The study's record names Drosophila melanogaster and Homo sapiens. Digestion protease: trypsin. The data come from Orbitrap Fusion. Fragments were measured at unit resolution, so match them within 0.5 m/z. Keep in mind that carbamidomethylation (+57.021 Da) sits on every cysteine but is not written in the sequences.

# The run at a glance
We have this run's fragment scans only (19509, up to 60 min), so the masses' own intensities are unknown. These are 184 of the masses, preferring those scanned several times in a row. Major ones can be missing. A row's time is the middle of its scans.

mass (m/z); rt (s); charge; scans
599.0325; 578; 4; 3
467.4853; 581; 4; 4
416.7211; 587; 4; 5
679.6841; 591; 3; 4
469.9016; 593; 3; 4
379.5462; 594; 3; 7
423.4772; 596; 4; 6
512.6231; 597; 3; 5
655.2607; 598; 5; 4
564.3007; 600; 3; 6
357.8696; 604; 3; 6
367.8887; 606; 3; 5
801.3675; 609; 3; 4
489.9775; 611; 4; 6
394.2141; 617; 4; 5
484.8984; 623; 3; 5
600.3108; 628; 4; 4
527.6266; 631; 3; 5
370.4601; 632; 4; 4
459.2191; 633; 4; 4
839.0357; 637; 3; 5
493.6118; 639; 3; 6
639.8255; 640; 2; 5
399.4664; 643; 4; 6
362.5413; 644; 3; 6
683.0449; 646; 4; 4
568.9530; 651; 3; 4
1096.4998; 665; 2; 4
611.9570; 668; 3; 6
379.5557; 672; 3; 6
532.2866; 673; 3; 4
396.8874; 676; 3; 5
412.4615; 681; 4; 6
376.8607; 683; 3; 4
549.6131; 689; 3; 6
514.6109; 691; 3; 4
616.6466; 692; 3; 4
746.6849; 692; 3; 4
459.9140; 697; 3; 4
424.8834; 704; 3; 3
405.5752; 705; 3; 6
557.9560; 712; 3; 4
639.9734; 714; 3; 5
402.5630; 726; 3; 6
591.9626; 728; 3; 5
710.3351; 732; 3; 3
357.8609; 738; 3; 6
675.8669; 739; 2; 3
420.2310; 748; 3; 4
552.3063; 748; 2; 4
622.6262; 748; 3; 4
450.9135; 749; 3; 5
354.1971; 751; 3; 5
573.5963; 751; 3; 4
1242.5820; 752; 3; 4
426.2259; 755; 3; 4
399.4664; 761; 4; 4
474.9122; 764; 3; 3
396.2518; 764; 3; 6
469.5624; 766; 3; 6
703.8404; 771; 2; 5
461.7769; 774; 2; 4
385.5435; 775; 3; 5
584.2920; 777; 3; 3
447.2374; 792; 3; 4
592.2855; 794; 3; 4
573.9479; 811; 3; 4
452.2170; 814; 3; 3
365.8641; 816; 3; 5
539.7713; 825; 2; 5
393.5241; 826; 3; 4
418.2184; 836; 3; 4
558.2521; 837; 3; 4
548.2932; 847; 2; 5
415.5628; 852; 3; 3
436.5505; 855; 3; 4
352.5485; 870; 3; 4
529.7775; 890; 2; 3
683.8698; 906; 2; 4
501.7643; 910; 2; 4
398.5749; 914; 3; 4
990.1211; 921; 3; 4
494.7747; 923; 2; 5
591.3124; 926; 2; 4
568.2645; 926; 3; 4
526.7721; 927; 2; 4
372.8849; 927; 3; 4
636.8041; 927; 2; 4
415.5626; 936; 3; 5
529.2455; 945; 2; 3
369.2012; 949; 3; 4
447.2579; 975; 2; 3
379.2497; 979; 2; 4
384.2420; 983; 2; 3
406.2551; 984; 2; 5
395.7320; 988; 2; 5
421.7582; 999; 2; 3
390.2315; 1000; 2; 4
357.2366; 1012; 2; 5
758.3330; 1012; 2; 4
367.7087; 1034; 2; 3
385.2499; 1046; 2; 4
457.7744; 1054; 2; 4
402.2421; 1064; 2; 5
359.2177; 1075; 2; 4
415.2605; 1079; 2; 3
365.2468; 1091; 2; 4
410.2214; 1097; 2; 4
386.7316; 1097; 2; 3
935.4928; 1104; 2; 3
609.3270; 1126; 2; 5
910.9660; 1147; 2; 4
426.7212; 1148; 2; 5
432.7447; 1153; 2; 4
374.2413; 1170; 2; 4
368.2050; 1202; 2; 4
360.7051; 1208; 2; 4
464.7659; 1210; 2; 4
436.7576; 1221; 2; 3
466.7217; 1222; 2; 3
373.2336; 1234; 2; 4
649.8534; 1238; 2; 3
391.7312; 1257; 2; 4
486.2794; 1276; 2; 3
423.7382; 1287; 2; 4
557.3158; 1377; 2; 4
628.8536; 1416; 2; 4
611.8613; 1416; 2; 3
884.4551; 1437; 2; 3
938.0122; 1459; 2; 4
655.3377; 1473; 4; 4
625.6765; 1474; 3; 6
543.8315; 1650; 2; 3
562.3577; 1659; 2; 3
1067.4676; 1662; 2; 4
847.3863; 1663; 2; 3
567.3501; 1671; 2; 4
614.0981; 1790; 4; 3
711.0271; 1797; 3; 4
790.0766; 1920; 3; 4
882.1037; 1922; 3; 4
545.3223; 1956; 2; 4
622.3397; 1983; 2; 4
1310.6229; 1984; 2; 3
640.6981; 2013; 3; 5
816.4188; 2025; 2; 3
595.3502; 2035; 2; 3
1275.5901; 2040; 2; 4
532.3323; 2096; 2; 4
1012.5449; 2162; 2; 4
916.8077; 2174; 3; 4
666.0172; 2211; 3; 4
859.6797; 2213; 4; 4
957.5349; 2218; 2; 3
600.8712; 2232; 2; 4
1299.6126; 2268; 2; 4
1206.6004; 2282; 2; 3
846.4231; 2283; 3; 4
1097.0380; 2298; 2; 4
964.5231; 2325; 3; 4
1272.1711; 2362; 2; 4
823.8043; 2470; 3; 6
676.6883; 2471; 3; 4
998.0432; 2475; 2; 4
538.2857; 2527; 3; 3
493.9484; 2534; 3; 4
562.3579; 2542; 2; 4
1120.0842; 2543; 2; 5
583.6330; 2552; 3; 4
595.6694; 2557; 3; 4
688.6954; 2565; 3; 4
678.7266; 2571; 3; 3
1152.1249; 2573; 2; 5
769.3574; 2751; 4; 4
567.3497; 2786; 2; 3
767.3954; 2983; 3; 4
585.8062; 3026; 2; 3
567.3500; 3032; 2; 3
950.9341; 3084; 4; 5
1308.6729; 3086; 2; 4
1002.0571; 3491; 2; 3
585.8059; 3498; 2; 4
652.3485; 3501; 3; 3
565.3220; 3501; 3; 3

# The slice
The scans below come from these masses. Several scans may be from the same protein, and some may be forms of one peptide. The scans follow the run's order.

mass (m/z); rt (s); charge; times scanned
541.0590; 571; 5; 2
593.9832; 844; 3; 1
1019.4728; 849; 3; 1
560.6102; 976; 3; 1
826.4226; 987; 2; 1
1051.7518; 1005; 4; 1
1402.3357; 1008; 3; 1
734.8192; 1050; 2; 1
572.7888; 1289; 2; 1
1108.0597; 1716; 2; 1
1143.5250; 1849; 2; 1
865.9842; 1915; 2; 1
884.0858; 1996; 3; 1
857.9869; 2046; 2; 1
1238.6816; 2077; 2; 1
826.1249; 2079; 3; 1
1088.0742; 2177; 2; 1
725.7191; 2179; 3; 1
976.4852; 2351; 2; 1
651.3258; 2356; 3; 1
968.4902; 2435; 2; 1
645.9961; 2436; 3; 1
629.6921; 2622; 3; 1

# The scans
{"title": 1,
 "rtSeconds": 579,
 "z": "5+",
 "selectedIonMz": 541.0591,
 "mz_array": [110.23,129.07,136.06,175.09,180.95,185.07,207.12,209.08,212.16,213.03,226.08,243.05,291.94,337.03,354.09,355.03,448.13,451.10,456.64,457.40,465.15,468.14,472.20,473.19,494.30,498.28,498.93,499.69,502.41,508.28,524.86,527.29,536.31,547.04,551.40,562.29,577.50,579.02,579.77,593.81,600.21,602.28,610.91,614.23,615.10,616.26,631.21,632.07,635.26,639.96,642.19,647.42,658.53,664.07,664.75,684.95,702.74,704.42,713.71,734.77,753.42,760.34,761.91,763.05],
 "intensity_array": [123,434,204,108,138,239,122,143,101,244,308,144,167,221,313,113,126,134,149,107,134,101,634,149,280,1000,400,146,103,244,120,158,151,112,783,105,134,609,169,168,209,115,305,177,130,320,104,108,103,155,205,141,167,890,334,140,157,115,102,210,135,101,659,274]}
Proposed sequence: ENQQPDPNKKPGHGGCGHYQPSIR [99%]
Fragment matches: y18^3 (664.07), y14^2 (761.91), y4 (472.20), y11^2 (616.26), b3-H2O (354.09), y5 (600.21), immonium Y (136.06), y4+i (473.19), y12^2 (684.95), y1 (175.09)

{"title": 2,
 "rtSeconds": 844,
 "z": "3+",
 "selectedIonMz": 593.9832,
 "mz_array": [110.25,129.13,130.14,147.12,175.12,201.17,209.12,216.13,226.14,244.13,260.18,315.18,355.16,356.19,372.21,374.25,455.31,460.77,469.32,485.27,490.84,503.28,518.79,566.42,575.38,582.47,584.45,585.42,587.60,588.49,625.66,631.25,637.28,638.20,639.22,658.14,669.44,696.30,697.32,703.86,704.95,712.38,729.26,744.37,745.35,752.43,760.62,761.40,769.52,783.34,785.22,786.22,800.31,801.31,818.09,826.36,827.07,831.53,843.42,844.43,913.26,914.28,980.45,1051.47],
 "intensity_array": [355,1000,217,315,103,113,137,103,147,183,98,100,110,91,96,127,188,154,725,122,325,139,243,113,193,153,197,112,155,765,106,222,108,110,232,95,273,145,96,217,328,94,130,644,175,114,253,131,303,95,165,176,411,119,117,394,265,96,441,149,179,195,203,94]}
Proposed sequence: KNEASGAAAHVIQENIK [99%]
Fragment matches: y1-H2O (129.13), b10^2 (469.32), y6 (744.37), y7 (843.42), b9 (800.31), y16^2 (826.36), y14^2 (704.95), y8^2 (490.84), y1 (147.12), y15^2 (769.52), y13^2 (669.44), b11^2 (518.79), b13^2 (639.22), y5 (631.25), b14^2 (703.86), y8 (980.45), b12^2 (575.38), y6+i (745.35), y7+i (844.43), y4 (503.28), b8 (729.26), y3 (374.25), b9+i (801.31), b12-H2O^2 (566.42), y2 (260.18), b3 (372.21), y9 (1051.47)

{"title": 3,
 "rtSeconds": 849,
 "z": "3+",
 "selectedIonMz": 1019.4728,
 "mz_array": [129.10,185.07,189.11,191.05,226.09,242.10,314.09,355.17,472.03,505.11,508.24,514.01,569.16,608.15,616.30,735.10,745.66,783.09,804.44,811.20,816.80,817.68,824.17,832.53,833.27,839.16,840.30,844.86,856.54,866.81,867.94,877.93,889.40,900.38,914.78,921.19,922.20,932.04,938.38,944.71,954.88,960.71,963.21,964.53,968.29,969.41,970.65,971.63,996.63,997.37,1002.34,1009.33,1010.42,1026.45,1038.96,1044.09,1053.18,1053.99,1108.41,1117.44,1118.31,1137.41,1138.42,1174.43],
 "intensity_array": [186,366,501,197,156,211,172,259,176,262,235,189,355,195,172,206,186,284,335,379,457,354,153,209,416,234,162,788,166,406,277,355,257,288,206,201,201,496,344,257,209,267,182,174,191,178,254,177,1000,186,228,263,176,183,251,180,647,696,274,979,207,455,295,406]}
Proposed sequence: KPNGPGGGSEQQPEKN(+0.98)GAQELQNTTTESTA [75%]; or KPN(+0.98)GPGGGSEQQPEKNGAQELQNTTTESTA [5%]; or something else [20%]
The peaks do not settle the modification site.
Fragment matches (top candidate): b20^2 (996.63), b22^2 (1117.44), b21^2 (1053.18), b19^2 (932.04), b24^3 (816.80), b12 (1137.41), b23^2 (1174.43), b12^2 (569.16), b12+i (1138.42), y18^2 (960.71), b11 (1009.33), y5 (508.24), b17^2 (832.53), y2 (191.05), b7 (608.15), b21-H2O^2 (1044.09), b11+i (1010.42), b2 (226.09)

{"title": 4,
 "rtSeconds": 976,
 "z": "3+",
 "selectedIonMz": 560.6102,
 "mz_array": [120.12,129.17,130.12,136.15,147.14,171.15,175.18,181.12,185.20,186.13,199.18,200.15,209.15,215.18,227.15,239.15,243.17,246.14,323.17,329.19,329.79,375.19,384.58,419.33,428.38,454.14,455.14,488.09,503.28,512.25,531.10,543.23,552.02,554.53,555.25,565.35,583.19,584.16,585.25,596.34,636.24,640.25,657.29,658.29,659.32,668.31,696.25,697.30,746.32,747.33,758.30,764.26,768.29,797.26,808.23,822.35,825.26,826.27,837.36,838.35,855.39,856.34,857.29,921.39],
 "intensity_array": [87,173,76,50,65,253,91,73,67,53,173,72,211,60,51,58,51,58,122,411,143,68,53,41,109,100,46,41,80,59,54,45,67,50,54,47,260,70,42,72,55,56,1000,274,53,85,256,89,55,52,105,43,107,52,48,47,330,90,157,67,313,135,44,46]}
Proposed sequence: AHNMELEPTPGNTLR [99%]
Fragment matches: y6 (657.29), y6^2 (329.19), b7 (825.26), y8 (855.39), y6+i (658.29), b5 (583.19), b6 (696.25), b2 (209.15), y8+i (856.34), b3 (323.17), y8^2 (428.38), y7 (758.30), b4 (454.14), y1 (175.18), b7+i (826.27), b6+i (697.30), a6 (668.31), y4 (503.28), a2 (181.12), b5+i (584.16), b9^2 (512.25), y5-NH3 (543.23)

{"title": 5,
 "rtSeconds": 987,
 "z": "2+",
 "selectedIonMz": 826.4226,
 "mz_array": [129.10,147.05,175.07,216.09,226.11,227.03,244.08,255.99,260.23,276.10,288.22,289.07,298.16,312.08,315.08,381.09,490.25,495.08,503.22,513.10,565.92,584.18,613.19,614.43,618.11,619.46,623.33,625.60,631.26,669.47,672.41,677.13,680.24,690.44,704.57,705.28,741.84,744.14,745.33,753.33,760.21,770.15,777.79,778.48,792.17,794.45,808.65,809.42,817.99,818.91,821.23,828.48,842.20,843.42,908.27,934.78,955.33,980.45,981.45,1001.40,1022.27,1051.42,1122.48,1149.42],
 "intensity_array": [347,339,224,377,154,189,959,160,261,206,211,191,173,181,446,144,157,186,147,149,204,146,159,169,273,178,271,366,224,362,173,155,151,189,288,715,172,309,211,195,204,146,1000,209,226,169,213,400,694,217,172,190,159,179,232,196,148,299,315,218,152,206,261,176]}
Against scan 2, the neutral mass is about 128.10 Da lighter. The peaks in common include that scan's y4, y5, y6, y7, y8, y9, y13^2 and y14^2. Moved by the same mass: scan 2's b3 to 244.08 (b2 here), b9 to 672.41 (b8 here).
Proposed sequence: NEASGAAAHVIQENIK [99%]
Fragment matches: b2 (244.08), y14^2 (705.28), b3 (315.08), b9 (809.42), a2 (216.09), y12^2 (625.60), y13^2 (669.47), y1-H2O (129.10), y1 (147.05), y6 (744.14), y8 (980.45), y10 (1122.48), y2 (260.23), b10 (908.27), b9-NH3 (792.17), y5 (631.26), y9 (1051.42), b2-NH3 (227.03), y7 (843.42), b12 (1149.42), b8 (672.41), b3-NH3 (298.16), y5-H2O (613.19), b2-H2O (226.11), b6-NH3 (513.10), y4 (503.22), b7-NH3 (584.18)

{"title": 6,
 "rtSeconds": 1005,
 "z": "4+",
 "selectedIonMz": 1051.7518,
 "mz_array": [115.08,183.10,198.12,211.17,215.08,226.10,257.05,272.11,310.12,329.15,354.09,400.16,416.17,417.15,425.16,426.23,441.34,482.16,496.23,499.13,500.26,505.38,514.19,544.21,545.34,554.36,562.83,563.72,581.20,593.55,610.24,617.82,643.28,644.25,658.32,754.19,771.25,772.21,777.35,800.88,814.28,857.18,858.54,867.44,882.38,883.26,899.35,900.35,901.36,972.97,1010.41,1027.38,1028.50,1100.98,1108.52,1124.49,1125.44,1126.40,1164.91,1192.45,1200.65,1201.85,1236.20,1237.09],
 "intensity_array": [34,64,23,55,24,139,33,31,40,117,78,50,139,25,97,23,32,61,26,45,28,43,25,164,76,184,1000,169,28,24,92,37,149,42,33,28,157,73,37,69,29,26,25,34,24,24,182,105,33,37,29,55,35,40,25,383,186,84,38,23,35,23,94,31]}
Proposed sequence: RKDGEVEGEDAESSAQQQQQQAAPIVDGQPQQQVQSGPR [99%]
Fragment matches: y10^2 (562.83), y10 (1124.49), y10+i (1125.44), y8 (899.35), y5 (544.21), y7 (771.25), y6 (643.28), y4 (416.17), y3 (329.15), y8+i (900.35), b23^2 (1236.20), y5+i (545.34), y7+i (772.21), y9 (1027.38), b3 (400.16), y6+i (644.25), b20^2 (1100.98), b21^2 (1164.91), b18^2 (972.97), b22^2 (1200.65), y9+i (1028.50), y16^2 (867.44), a2 (257.05), b12^2 (658.32), y2 (272.11), b7 (814.28), y9-NH3 (1010.41), y9^2 (514.19), y4+i (417.15), y8-NH3 (882.38)

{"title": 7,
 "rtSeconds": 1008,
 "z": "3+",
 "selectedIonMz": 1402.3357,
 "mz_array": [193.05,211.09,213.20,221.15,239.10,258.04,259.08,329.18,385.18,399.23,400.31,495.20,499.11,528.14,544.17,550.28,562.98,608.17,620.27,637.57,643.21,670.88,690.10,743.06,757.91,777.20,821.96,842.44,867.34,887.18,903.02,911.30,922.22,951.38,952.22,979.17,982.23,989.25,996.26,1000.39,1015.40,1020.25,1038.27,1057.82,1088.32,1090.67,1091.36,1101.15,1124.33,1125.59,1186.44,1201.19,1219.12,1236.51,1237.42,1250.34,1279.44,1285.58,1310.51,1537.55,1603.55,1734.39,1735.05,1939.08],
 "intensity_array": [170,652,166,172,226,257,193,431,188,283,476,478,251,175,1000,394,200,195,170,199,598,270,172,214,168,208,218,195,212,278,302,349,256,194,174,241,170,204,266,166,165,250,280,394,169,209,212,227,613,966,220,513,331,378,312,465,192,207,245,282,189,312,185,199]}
Proposed sequence: RKDGEVEGEDAESSAQQQQQQAAPIVDGQPQQQVQSGPR picked at isotope +1 [75%]; or something else [25%]
Fragment matches: y5 (544.17), y10 (1124.33), y6 (643.21), b3 (400.31), y3 (329.18), b23^2 (1236.51), y17^2 (903.02), b20^2 (1101.15), b11 (1186.44), y16^2 (867.34), b21^3 (777.20), y10^2 (562.98), b9 (1000.39)

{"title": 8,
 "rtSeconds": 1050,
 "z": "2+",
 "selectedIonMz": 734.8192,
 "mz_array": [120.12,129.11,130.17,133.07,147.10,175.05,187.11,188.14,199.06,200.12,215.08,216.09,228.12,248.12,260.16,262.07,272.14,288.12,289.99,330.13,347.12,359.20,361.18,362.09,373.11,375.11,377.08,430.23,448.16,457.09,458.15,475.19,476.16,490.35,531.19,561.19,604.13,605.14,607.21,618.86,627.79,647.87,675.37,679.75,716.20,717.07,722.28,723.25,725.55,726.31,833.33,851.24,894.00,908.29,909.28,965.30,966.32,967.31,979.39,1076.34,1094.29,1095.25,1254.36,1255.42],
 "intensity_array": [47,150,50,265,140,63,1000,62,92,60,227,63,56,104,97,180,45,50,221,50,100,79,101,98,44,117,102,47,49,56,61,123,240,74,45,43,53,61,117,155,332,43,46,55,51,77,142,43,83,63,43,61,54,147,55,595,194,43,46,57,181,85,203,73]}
Proposed sequence: TICEGGEDMDLTK [99%]
Fragment matches: a2 (187.11), y9 (965.30), y11^2 (627.79), y4 (476.16), b2 (215.08), y11 (1254.36), y9+i (966.32), y10 (1094.29), y11-H2O^2 (618.86), y1-H2O (129.11), y8 (908.29), y6 (722.28), y1 (147.10), y5 (607.21), b3 (375.11), y2 (248.12), y3 (361.18), a3 (347.12), y10+i (1095.25), precursor-H2O^2 (725.55), y11+i (1255.42), y7 (851.24), y4-H2O (458.15), y10-H2O (1076.34), y8+i (909.28), b5 (561.19), y6+i (723.25), y7-H2O (833.33)

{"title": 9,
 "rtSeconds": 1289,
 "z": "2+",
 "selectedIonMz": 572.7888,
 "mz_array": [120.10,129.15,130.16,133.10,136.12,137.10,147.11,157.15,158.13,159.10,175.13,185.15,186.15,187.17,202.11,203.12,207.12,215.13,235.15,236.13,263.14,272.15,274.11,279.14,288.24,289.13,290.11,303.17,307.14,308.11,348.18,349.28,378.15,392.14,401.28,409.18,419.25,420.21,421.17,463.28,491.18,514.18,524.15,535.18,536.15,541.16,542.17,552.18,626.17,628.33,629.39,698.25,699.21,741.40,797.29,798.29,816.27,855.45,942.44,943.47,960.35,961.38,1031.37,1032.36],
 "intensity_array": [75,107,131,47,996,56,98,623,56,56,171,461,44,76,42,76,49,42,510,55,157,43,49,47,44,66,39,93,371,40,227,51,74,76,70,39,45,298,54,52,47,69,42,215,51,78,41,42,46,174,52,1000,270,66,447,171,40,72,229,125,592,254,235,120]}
Proposed sequence: LAYVYDLCK [99%]
Fragment matches: y5 (698.25), immonium Y (136.12), a2 (157.15), y7 (960.35), b2 (185.15), y6 (797.29), y2 (307.14), y3 (420.21), y5+i (699.21), y7+i (961.38), y8 (1031.37), y7-H2O (942.44), b3 (348.18), y4 (535.18), y6+i (798.29), y7-H2O+i (943.47), y8+i (1032.36), y1-H2O (129.15), y1 (147.11), y2-H2O (289.13), y3+i (421.17), y4+i (536.15), a4 (419.25)

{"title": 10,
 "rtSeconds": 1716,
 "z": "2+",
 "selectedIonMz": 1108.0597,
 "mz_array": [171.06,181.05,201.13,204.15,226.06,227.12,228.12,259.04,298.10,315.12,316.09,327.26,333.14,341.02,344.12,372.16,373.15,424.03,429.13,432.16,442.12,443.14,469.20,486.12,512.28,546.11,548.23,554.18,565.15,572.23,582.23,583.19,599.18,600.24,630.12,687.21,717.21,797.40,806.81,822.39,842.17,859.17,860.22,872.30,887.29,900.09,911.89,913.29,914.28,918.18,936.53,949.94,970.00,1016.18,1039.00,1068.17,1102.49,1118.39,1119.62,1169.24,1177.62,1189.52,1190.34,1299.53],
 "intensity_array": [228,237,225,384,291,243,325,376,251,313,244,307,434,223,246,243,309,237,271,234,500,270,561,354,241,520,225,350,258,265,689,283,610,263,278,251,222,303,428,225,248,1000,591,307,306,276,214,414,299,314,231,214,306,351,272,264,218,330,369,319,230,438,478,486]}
Proposed sequence: GSNINISQVIACVGQQNVEGK [99%]
Fragment matches: y8 (859.17), b6-NH3 (582.23), b6 (599.18), y8+i (860.22), y5 (546.11), y11 (1189.52), y3 (333.14), b9 (913.29), y2 (204.15), b3 (259.04), b5 (486.12), y10 (1118.39), b9+i (914.28), b6-NH3+i (583.19), b6+i (600.24), a4 (344.12), b4 (372.16), y4 (432.16)

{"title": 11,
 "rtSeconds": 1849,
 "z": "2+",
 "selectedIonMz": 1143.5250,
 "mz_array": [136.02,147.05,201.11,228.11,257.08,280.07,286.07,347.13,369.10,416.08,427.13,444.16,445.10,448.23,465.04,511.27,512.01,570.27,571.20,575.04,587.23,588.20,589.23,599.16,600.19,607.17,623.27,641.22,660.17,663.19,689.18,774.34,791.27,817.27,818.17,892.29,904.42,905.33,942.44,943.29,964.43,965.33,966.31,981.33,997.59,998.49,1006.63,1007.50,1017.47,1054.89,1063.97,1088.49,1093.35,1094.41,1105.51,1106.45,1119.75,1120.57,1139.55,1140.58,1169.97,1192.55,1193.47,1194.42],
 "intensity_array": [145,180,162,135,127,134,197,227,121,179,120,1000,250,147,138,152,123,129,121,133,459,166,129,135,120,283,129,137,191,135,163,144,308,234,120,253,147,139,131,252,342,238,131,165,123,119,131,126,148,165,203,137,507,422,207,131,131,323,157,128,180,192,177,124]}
Proposed sequence: YGEDGLCGELVEFQNMPTVK [99%]
Fragment matches: y4 (444.16), y9 (1093.35), y8 (964.43), a6 (607.17), y4+i (445.10), y8+i (965.33), y7 (817.27), y3 (347.13), y10 (1192.55), y1 (147.05), b9 (981.33), y6 (689.18), b4 (465.04), y2-H2O (228.11), y7+i (818.17)

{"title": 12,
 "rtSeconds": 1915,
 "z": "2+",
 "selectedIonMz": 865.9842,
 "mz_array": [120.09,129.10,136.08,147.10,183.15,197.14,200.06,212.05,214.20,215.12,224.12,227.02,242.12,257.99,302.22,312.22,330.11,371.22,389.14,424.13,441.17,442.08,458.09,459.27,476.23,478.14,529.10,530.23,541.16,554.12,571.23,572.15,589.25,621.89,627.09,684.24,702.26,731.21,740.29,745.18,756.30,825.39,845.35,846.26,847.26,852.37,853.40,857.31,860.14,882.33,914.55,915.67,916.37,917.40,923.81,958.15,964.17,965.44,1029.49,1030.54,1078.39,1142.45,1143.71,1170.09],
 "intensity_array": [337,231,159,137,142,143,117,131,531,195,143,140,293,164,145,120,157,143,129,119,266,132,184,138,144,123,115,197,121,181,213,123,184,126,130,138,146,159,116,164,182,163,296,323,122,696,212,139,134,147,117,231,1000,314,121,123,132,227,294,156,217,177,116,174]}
Proposed sequence: QIFSLIIPGNVNM(+15.99)IR [90%]
Fragment matches: y8 (916.37), a2 (214.20), immonium F (120.09), y8+i (917.40), y9 (1029.49), b2 (242.12), b5-H2O (571.23), b4-H2O (458.09), b5 (589.25), y10 (1142.45), y9+i (1030.54), b6 (702.26), b4 (476.23), b3-H2O (371.22), b2-H2O (224.12), b6-H2O (684.24), b3 (389.14)

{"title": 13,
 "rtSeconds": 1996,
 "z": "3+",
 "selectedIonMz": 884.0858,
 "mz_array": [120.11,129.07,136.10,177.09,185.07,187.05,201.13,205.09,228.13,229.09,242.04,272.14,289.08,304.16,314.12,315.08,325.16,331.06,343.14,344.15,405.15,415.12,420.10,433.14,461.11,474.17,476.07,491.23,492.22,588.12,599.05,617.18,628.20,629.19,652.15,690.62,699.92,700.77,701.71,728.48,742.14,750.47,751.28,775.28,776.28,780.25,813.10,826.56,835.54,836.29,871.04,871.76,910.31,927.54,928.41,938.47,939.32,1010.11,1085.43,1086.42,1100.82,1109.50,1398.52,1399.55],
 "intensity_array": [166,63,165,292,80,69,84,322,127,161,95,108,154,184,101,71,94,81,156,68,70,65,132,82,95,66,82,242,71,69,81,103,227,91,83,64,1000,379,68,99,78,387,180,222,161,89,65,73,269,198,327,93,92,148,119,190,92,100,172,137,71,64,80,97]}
Proposed sequence: GFVENSYLAGLTPSEFYFHAMGGR [99%]
Fragment matches: y12^2 (699.92), y13^2 (750.47), y16^2 (871.04), b2 (205.09), a2 (177.09), y15^2 (835.54), y5 (491.23), y6 (628.20), y7 (775.28), y8 or b17^2 (938.47), b3 (304.16), y9 (1085.43), immonium F (120.11), immonium Y (136.10), y3 (289.08), y17^2 (927.54), y9+i (1086.42), y4 (420.10), y3-NH3 (272.14), b6-NH3 (617.18), b8 (910.31), y6+i (629.19), b7-NH3 (780.25), b4 (433.14), y12 (1398.52), y15-H2O^2 (826.56), y5+i (492.22), a4 (405.15), b2-H2O (187.05), y5-NH3 (474.17), b4-H2O (415.12), y20^2 (1109.50)

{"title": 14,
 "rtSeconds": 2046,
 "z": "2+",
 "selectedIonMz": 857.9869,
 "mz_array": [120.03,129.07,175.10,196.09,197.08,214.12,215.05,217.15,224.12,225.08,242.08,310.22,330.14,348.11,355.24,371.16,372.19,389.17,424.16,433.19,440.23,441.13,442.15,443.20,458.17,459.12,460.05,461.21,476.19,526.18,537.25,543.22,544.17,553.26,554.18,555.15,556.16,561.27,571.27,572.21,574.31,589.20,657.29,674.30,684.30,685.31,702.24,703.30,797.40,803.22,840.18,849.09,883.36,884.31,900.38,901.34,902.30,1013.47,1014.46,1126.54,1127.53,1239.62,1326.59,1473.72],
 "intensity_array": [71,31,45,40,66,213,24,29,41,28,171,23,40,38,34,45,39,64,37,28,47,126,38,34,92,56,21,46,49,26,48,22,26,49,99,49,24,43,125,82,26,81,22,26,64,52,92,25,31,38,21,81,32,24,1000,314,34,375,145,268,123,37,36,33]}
Compared with scan 12, this peptide measures about 15.99 Da lighter. Shared peaks include scan 12's b2, b3, b4, b5 and b6. Shifted by that mass: that scan's y8 to 900.38, y9 to 1013.47, y10 to 1126.54.
Proposed sequence: QIFSLIIPGNVNMIR [99%]
Fragment matches: y8 (900.38), y9 (1013.47), y8+i (901.34), y10 (1126.54), a2 (214.12), b2 (242.08), y9+i (1014.46), b5-H2O (571.27), y10+i (1127.53), b4-H2O (458.17), b6 (702.24), b5 (589.20), precursor-H2O^2 (849.09), immonium F (120.03), b6-H2O (684.30), b3 (389.17), b4 (476.19), b3-H2O (371.16), y1 (175.10), a5 (561.27), b2-H2O (224.12), y11 (1239.62), y12 (1326.59), y13 (1473.72), y8-NH3 (883.36), b7-H2O (797.40), a6 (674.30), b6+i (703.30)

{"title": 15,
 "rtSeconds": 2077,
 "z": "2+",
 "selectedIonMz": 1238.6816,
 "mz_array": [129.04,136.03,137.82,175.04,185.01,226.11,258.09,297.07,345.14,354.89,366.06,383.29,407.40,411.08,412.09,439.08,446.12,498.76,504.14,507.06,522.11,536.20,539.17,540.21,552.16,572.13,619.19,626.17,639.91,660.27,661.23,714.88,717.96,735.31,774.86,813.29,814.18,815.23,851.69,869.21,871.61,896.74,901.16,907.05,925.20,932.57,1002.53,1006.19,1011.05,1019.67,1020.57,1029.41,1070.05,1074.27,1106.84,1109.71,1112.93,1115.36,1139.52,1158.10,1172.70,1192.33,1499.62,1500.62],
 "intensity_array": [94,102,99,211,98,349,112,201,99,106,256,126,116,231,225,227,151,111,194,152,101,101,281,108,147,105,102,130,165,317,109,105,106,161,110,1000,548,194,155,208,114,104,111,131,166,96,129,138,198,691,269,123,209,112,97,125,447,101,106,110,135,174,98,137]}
Proposed sequence: (-17.03)-QIITPQANKPVMGIVQDTLTAVR [99%]
Fragment matches: y19^2 (1019.67), y6 (660.27), a4 (411.08), b4 (439.08), y1 (175.04), y20^2 (1070.05), b7 (735.31), y4 (446.12), y11 (1172.70), y17^2 (907.05), y9 (1002.53), y16^2 (871.61), b10 (1074.27), y6+i (661.23), b5 (536.20), y10 (1115.36), y3 (345.14), y14 (1499.62)

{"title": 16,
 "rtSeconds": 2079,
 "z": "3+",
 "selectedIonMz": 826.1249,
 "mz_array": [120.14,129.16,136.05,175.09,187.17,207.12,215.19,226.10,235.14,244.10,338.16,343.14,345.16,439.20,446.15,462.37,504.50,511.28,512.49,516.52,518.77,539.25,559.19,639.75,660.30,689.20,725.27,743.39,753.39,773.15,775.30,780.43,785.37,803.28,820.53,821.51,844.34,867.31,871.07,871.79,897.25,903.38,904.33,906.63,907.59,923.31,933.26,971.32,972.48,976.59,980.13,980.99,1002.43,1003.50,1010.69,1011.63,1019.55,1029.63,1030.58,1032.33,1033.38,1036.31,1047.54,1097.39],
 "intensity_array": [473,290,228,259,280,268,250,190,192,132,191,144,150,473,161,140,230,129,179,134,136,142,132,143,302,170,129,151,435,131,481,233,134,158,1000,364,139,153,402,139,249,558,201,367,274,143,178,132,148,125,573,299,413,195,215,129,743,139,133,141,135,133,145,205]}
The same neutral mass as scan 15, in a different charge state and at about the same time. The peaks in common include scan 15's b4, y1, y3, y4, y6, y9, y17^2 and y19^2.
Proposed sequence: (-17.03)-QIITPQANKPVMGIVQDTLTAVR [99%]
Fragment matches: y19^2 (1019.55), y8 (903.38), y7 (775.30), b4 (439.20), y9 (1002.43), y17^2 (906.63), y6 (660.30), b2-H2O (207.12), y1 (175.09), y8+i (904.33), y9+i (1003.50), b3 (338.16), y4 (446.15), y3 (345.16), y5 (559.19)

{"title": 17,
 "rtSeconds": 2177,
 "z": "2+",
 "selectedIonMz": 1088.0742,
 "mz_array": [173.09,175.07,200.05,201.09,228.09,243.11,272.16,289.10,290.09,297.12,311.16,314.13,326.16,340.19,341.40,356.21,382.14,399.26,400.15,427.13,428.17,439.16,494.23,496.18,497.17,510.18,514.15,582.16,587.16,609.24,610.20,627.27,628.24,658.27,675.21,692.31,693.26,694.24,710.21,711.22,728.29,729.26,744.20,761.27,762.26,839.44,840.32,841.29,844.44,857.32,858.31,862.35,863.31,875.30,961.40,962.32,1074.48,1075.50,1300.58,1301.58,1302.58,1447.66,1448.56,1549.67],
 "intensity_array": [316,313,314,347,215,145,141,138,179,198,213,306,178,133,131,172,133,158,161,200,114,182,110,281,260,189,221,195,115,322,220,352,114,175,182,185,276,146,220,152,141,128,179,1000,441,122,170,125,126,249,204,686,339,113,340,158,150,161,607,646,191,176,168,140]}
Proposed sequence: SIAQNLTFPELVTPFNIDR [99%]
Fragment matches: y6 (761.27), y7 (862.35), y11 (1300.58), y6+i (762.26), b6 (627.27), b2 (201.09), y8 (961.40), y7+i (863.31), b6-H2O (609.24), a2 (173.09), y1 (175.07), b5-H2O (496.18), b8-H2O (857.32), b5 (514.15), b7-H2O (710.21), y2 (290.09), y6-NH3 (744.20), y12 (1447.66), y12+i (1448.56), b4 (400.15), y8+i (962.32), y9 (1074.48), b3 (272.16), b7 (728.29), b4-H2O (382.14), y7-H2O (844.44), b6+i (628.24), b8 (875.30)

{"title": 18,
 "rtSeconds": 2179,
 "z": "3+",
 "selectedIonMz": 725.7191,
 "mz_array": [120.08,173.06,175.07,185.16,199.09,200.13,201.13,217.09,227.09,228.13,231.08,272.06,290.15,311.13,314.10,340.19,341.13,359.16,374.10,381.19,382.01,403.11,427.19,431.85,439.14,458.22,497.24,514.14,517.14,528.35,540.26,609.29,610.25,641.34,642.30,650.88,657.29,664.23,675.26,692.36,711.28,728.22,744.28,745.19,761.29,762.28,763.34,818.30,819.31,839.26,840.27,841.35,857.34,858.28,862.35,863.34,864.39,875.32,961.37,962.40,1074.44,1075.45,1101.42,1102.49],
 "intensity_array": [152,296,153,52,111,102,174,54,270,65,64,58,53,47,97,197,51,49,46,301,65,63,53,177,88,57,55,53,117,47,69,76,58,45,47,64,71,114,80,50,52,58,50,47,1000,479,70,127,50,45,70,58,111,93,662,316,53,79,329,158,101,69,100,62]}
The same neutral mass as scan 17, at another charge and at about the same time. The peaks in common include that scan's b7, b8, y1, y2, y6, y7, y8 and y9.
Proposed sequence: SIAQNLTFPELVTPFNIDR [99%]
Fragment matches: y6 (761.29), y7 (862.35), y6+i (762.28), y8 (961.37), y7+i (863.34), y6^2 (381.19), a2 (173.06), y7^2 (431.85), b2 (201.13), y8+i (962.40), y1 (175.07), immonium F (120.08), y4 (517.14), y5 (664.23), b8-H2O (857.34), y9 (1074.44), b10 (1101.42), b6^2 (314.10), b8 (875.32), b6-H2O (609.29), b12^2 (657.29), y9+i (1075.45), y11^2 (650.88), y3 (403.11), b10+i (1102.49), b7 (728.22), b5 (514.14), y2 (290.15), b7-NH3 (711.28), y6-NH3 (744.28)

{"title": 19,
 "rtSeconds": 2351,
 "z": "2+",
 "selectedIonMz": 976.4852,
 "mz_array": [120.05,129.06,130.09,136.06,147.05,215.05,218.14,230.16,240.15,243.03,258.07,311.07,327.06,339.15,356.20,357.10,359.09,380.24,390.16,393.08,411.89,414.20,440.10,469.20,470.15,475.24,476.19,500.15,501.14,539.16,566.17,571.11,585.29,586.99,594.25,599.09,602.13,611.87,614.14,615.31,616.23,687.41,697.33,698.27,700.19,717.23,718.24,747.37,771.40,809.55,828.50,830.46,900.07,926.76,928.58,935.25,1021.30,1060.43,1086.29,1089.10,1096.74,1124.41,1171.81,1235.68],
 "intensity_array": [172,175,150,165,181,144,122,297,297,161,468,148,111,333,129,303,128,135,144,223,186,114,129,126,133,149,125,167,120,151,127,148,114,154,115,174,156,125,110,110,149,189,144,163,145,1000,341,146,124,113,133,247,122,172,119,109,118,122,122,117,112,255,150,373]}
Proposed sequence: EQVMNLLM(+15.99)FLPTWDAK [99%]
Fragment matches: y6 (717.23), b2 (258.07), b10 (1235.68), y6+i (718.24), b3-H2O (339.15), b3 (357.10), a2 (230.16), b2-H2O (240.15), y9 (1124.41), y7 (830.46), a6 (687.41), y1 (147.05), y1-H2O (129.06), immonium F (120.05), b6-NH3 (698.27), b5 (602.13), y6-NH3 (700.19), b6-H2O (697.33), b7 (828.50), b4-H2O (470.15), y2 (218.14), b5-NH3 (585.29)

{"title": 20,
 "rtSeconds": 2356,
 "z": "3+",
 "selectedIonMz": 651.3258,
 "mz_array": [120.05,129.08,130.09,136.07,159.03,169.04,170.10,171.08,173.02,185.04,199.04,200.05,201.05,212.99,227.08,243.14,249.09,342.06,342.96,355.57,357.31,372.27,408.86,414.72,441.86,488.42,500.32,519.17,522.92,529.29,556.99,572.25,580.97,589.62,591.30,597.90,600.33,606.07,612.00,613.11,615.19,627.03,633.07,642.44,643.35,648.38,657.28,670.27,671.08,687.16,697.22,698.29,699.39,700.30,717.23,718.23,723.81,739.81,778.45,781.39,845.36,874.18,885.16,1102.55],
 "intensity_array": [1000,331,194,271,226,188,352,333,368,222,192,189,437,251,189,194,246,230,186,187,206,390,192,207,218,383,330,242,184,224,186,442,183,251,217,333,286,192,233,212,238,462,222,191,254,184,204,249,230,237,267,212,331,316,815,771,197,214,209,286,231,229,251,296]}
Proposed sequence: EQVMNLLM(+15.99)FLPTWDAK [80%]; or EQVM(+15.99)NLLMFLPTWDAK [5%]
The peaks do not settle the modification site.
Fragment matches (top candidate): immonium F (120.05), y6 (717.23), b8^2 (488.42), y1-H2O (129.08), y4 (519.17), immonium W (159.03), b3 (357.31)

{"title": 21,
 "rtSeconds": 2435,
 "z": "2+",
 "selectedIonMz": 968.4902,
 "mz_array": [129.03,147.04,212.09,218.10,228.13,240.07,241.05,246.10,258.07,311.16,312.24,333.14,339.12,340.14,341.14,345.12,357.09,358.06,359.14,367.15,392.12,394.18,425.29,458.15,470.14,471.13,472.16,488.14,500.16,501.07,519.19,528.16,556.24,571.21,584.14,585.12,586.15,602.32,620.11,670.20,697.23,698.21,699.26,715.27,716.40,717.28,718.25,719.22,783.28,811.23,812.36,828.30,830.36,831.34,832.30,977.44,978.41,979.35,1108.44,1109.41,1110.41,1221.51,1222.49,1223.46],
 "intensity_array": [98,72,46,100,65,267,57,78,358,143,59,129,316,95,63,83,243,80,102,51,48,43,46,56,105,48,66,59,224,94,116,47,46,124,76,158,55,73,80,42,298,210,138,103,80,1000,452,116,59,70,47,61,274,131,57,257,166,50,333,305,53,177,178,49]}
Against scan 19, this peptide measures about 15.99 Da lighter. The peaks in common include that scan's b2, b3, b7, y1, y2, y6 and y7. Moved by the same mass: that scan's y9 to 1108.44.
Proposed sequence: EQVMNLLMFLPTWDAK [99%]
Fragment matches: y6 (717.28), y6+i (718.25), b2 (258.07), y9 (1108.44), b3-H2O (339.12), b6-H2O (697.23), y7 (830.36), b2-H2O (240.07), y8 (977.44), b3 (357.09), y10 (1221.51), y8+i (978.41), b5-NH3 (585.12), y7+i (831.34), y3 (333.14), y4 (519.19), b4-H2O (470.14), b6 (715.27), y2 (218.10), y1-H2O (129.03), b3+i (358.06), y5 (620.11), b5-H2O (584.14), y1 (147.04), b7-NH3 (811.23), b7 (828.30), b4 (488.14), b5-NH3+i (586.15)

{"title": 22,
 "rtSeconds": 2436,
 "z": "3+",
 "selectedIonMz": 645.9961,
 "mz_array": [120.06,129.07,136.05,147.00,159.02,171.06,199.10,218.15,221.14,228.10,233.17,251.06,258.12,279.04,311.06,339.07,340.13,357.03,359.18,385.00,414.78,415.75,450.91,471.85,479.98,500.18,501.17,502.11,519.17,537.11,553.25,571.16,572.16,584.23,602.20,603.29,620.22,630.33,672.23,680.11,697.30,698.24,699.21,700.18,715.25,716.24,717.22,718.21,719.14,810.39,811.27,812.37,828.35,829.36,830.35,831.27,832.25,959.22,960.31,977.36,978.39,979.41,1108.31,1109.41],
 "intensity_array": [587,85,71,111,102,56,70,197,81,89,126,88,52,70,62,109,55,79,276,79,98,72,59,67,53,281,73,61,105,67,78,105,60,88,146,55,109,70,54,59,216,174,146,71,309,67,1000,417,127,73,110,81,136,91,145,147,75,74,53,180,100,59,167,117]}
The same neutral mass as scan 21, at another charge and at about the same time. The peaks in common include that scan's b7, y1, y2, y4, y5, y6, y7 and y8.
Proposed sequence: EQVMNLLMFLPTWDAK [99%]
Fragment matches: y6 (717.22), immonium F (120.06), y6+i (718.21), b6 (715.25), y6^2 (359.18), b6-H2O (697.30), y2 (218.15), y8 (977.36), y7 (830.35), b7 (828.35), y1 (147.00), b7-NH3 (811.27), b3-H2O (339.07), y5 (620.22), y4 (519.17), immonium W (159.02), y8+i (978.39), b7^2 (414.78), b7+i (829.36), b5-H2O (584.23), y1-H2O (129.07), b3 (357.03), b7-H2O (810.39), b6+i (716.24), b2 (258.12)

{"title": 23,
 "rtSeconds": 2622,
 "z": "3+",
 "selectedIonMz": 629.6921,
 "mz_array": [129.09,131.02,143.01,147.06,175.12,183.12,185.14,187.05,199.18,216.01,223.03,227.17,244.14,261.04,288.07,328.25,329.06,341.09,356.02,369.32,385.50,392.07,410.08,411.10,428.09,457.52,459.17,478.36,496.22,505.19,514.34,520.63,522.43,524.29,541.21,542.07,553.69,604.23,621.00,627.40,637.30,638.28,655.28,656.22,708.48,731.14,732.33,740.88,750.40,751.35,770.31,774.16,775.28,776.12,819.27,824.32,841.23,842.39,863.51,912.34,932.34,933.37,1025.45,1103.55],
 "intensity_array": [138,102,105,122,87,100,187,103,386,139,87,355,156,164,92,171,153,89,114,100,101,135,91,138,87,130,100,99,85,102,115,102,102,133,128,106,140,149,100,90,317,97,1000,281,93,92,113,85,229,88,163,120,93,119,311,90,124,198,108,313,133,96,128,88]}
Proposed sequence: SAITEGLIGILSQVLMNK [99%]
Fragment matches: y7 (819.27), b9 (842.39), y2 (261.04), y5 (604.23), y3 (392.07), y8 (932.34), b6-H2O (541.21), y1 (147.06), y6 (732.33), y4 (505.19), a2 or y2^2 (131.02), b10^2 (478.36), y8+i (933.37), y7^2 (410.08), b9-H2O (824.32)

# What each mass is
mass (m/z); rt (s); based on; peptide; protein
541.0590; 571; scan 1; ENQQPDPNKKPGHGGCGHYQPSIR; Polr2A
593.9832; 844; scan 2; KNEASGAAAHVIQENIK; Polr2A
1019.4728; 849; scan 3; KPNGPGGGSEQQPEKN(+0.98)GAQELQNTTTESTA (uncertain); yps, if the peptide is right
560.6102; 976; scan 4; AHNMELEPTPGNTLR; Polr2A
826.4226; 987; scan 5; NEASGAAAHVIQENIK; Polr2A
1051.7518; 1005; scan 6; RKDGEVEGEDAESSAQQQQQQAAPIVDGQPQQQVQSGPR; yps
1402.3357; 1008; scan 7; RKDGEVEGEDAESSAQQQQQQAAPIVDGQPQQQVQSGPR picked at isotope +1 (uncertain); yps, if the peptide is right
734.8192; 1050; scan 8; TICEGGEDMDLTK; Polr2A
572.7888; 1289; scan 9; LAYVYDLCK; Polr2A
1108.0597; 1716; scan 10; GSNINISQVIACVGQQNVEGK; Polr2A
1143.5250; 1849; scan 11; YGEDGLCGELVEFQNMPTVK; Polr2A
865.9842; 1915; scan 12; QIFSLIIPGNVNM(+15.99)IR; Polr2A
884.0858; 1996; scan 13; GFVENSYLAGLTPSEFYFHAMGGR; Polr2A
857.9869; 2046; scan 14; QIFSLIIPGNVNMIR; Polr2A
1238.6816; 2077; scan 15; (-17.03)-QIITPQANKPVMGIVQDTLTAVR; Polr2A
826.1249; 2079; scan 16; (-17.03)-QIITPQANKPVMGIVQDTLTAVR; Polr2A
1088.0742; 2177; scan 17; SIAQNLTFPELVTPFNIDR; Polr2A
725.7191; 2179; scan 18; SIAQNLTFPELVTPFNIDR; Polr2A
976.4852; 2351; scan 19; EQVMNLLM(+15.99)FLPTWDAK; Polr2A
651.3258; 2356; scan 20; EQVMNLLM(+15.99)FLPTWDAK (site uncertain); Polr2A
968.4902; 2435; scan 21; EQVMNLLMFLPTWDAK; Polr2A
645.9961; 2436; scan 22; EQVMNLLMFLPTWDAK; Polr2A
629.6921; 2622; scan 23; SAITEGLIGILSQVLMNK; mTor

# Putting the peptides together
- Scans 1, 2, 4, 5, 8, 9, 10, 11, 12, 13, 14, 15, 16, 17, 18, 19, 20, 21 and 22: 13 peptides of DNA-directed RNA polymerase II subunit RPB1 (Polr2A, P04052, Drosophila melanogaster). These scans cover residues 137-145, 148-184, 284-300, 375-393, 516-538, 550-565, 582-596, 712-726, 768-788, 813-836 and 883-902 of its 1887 residues.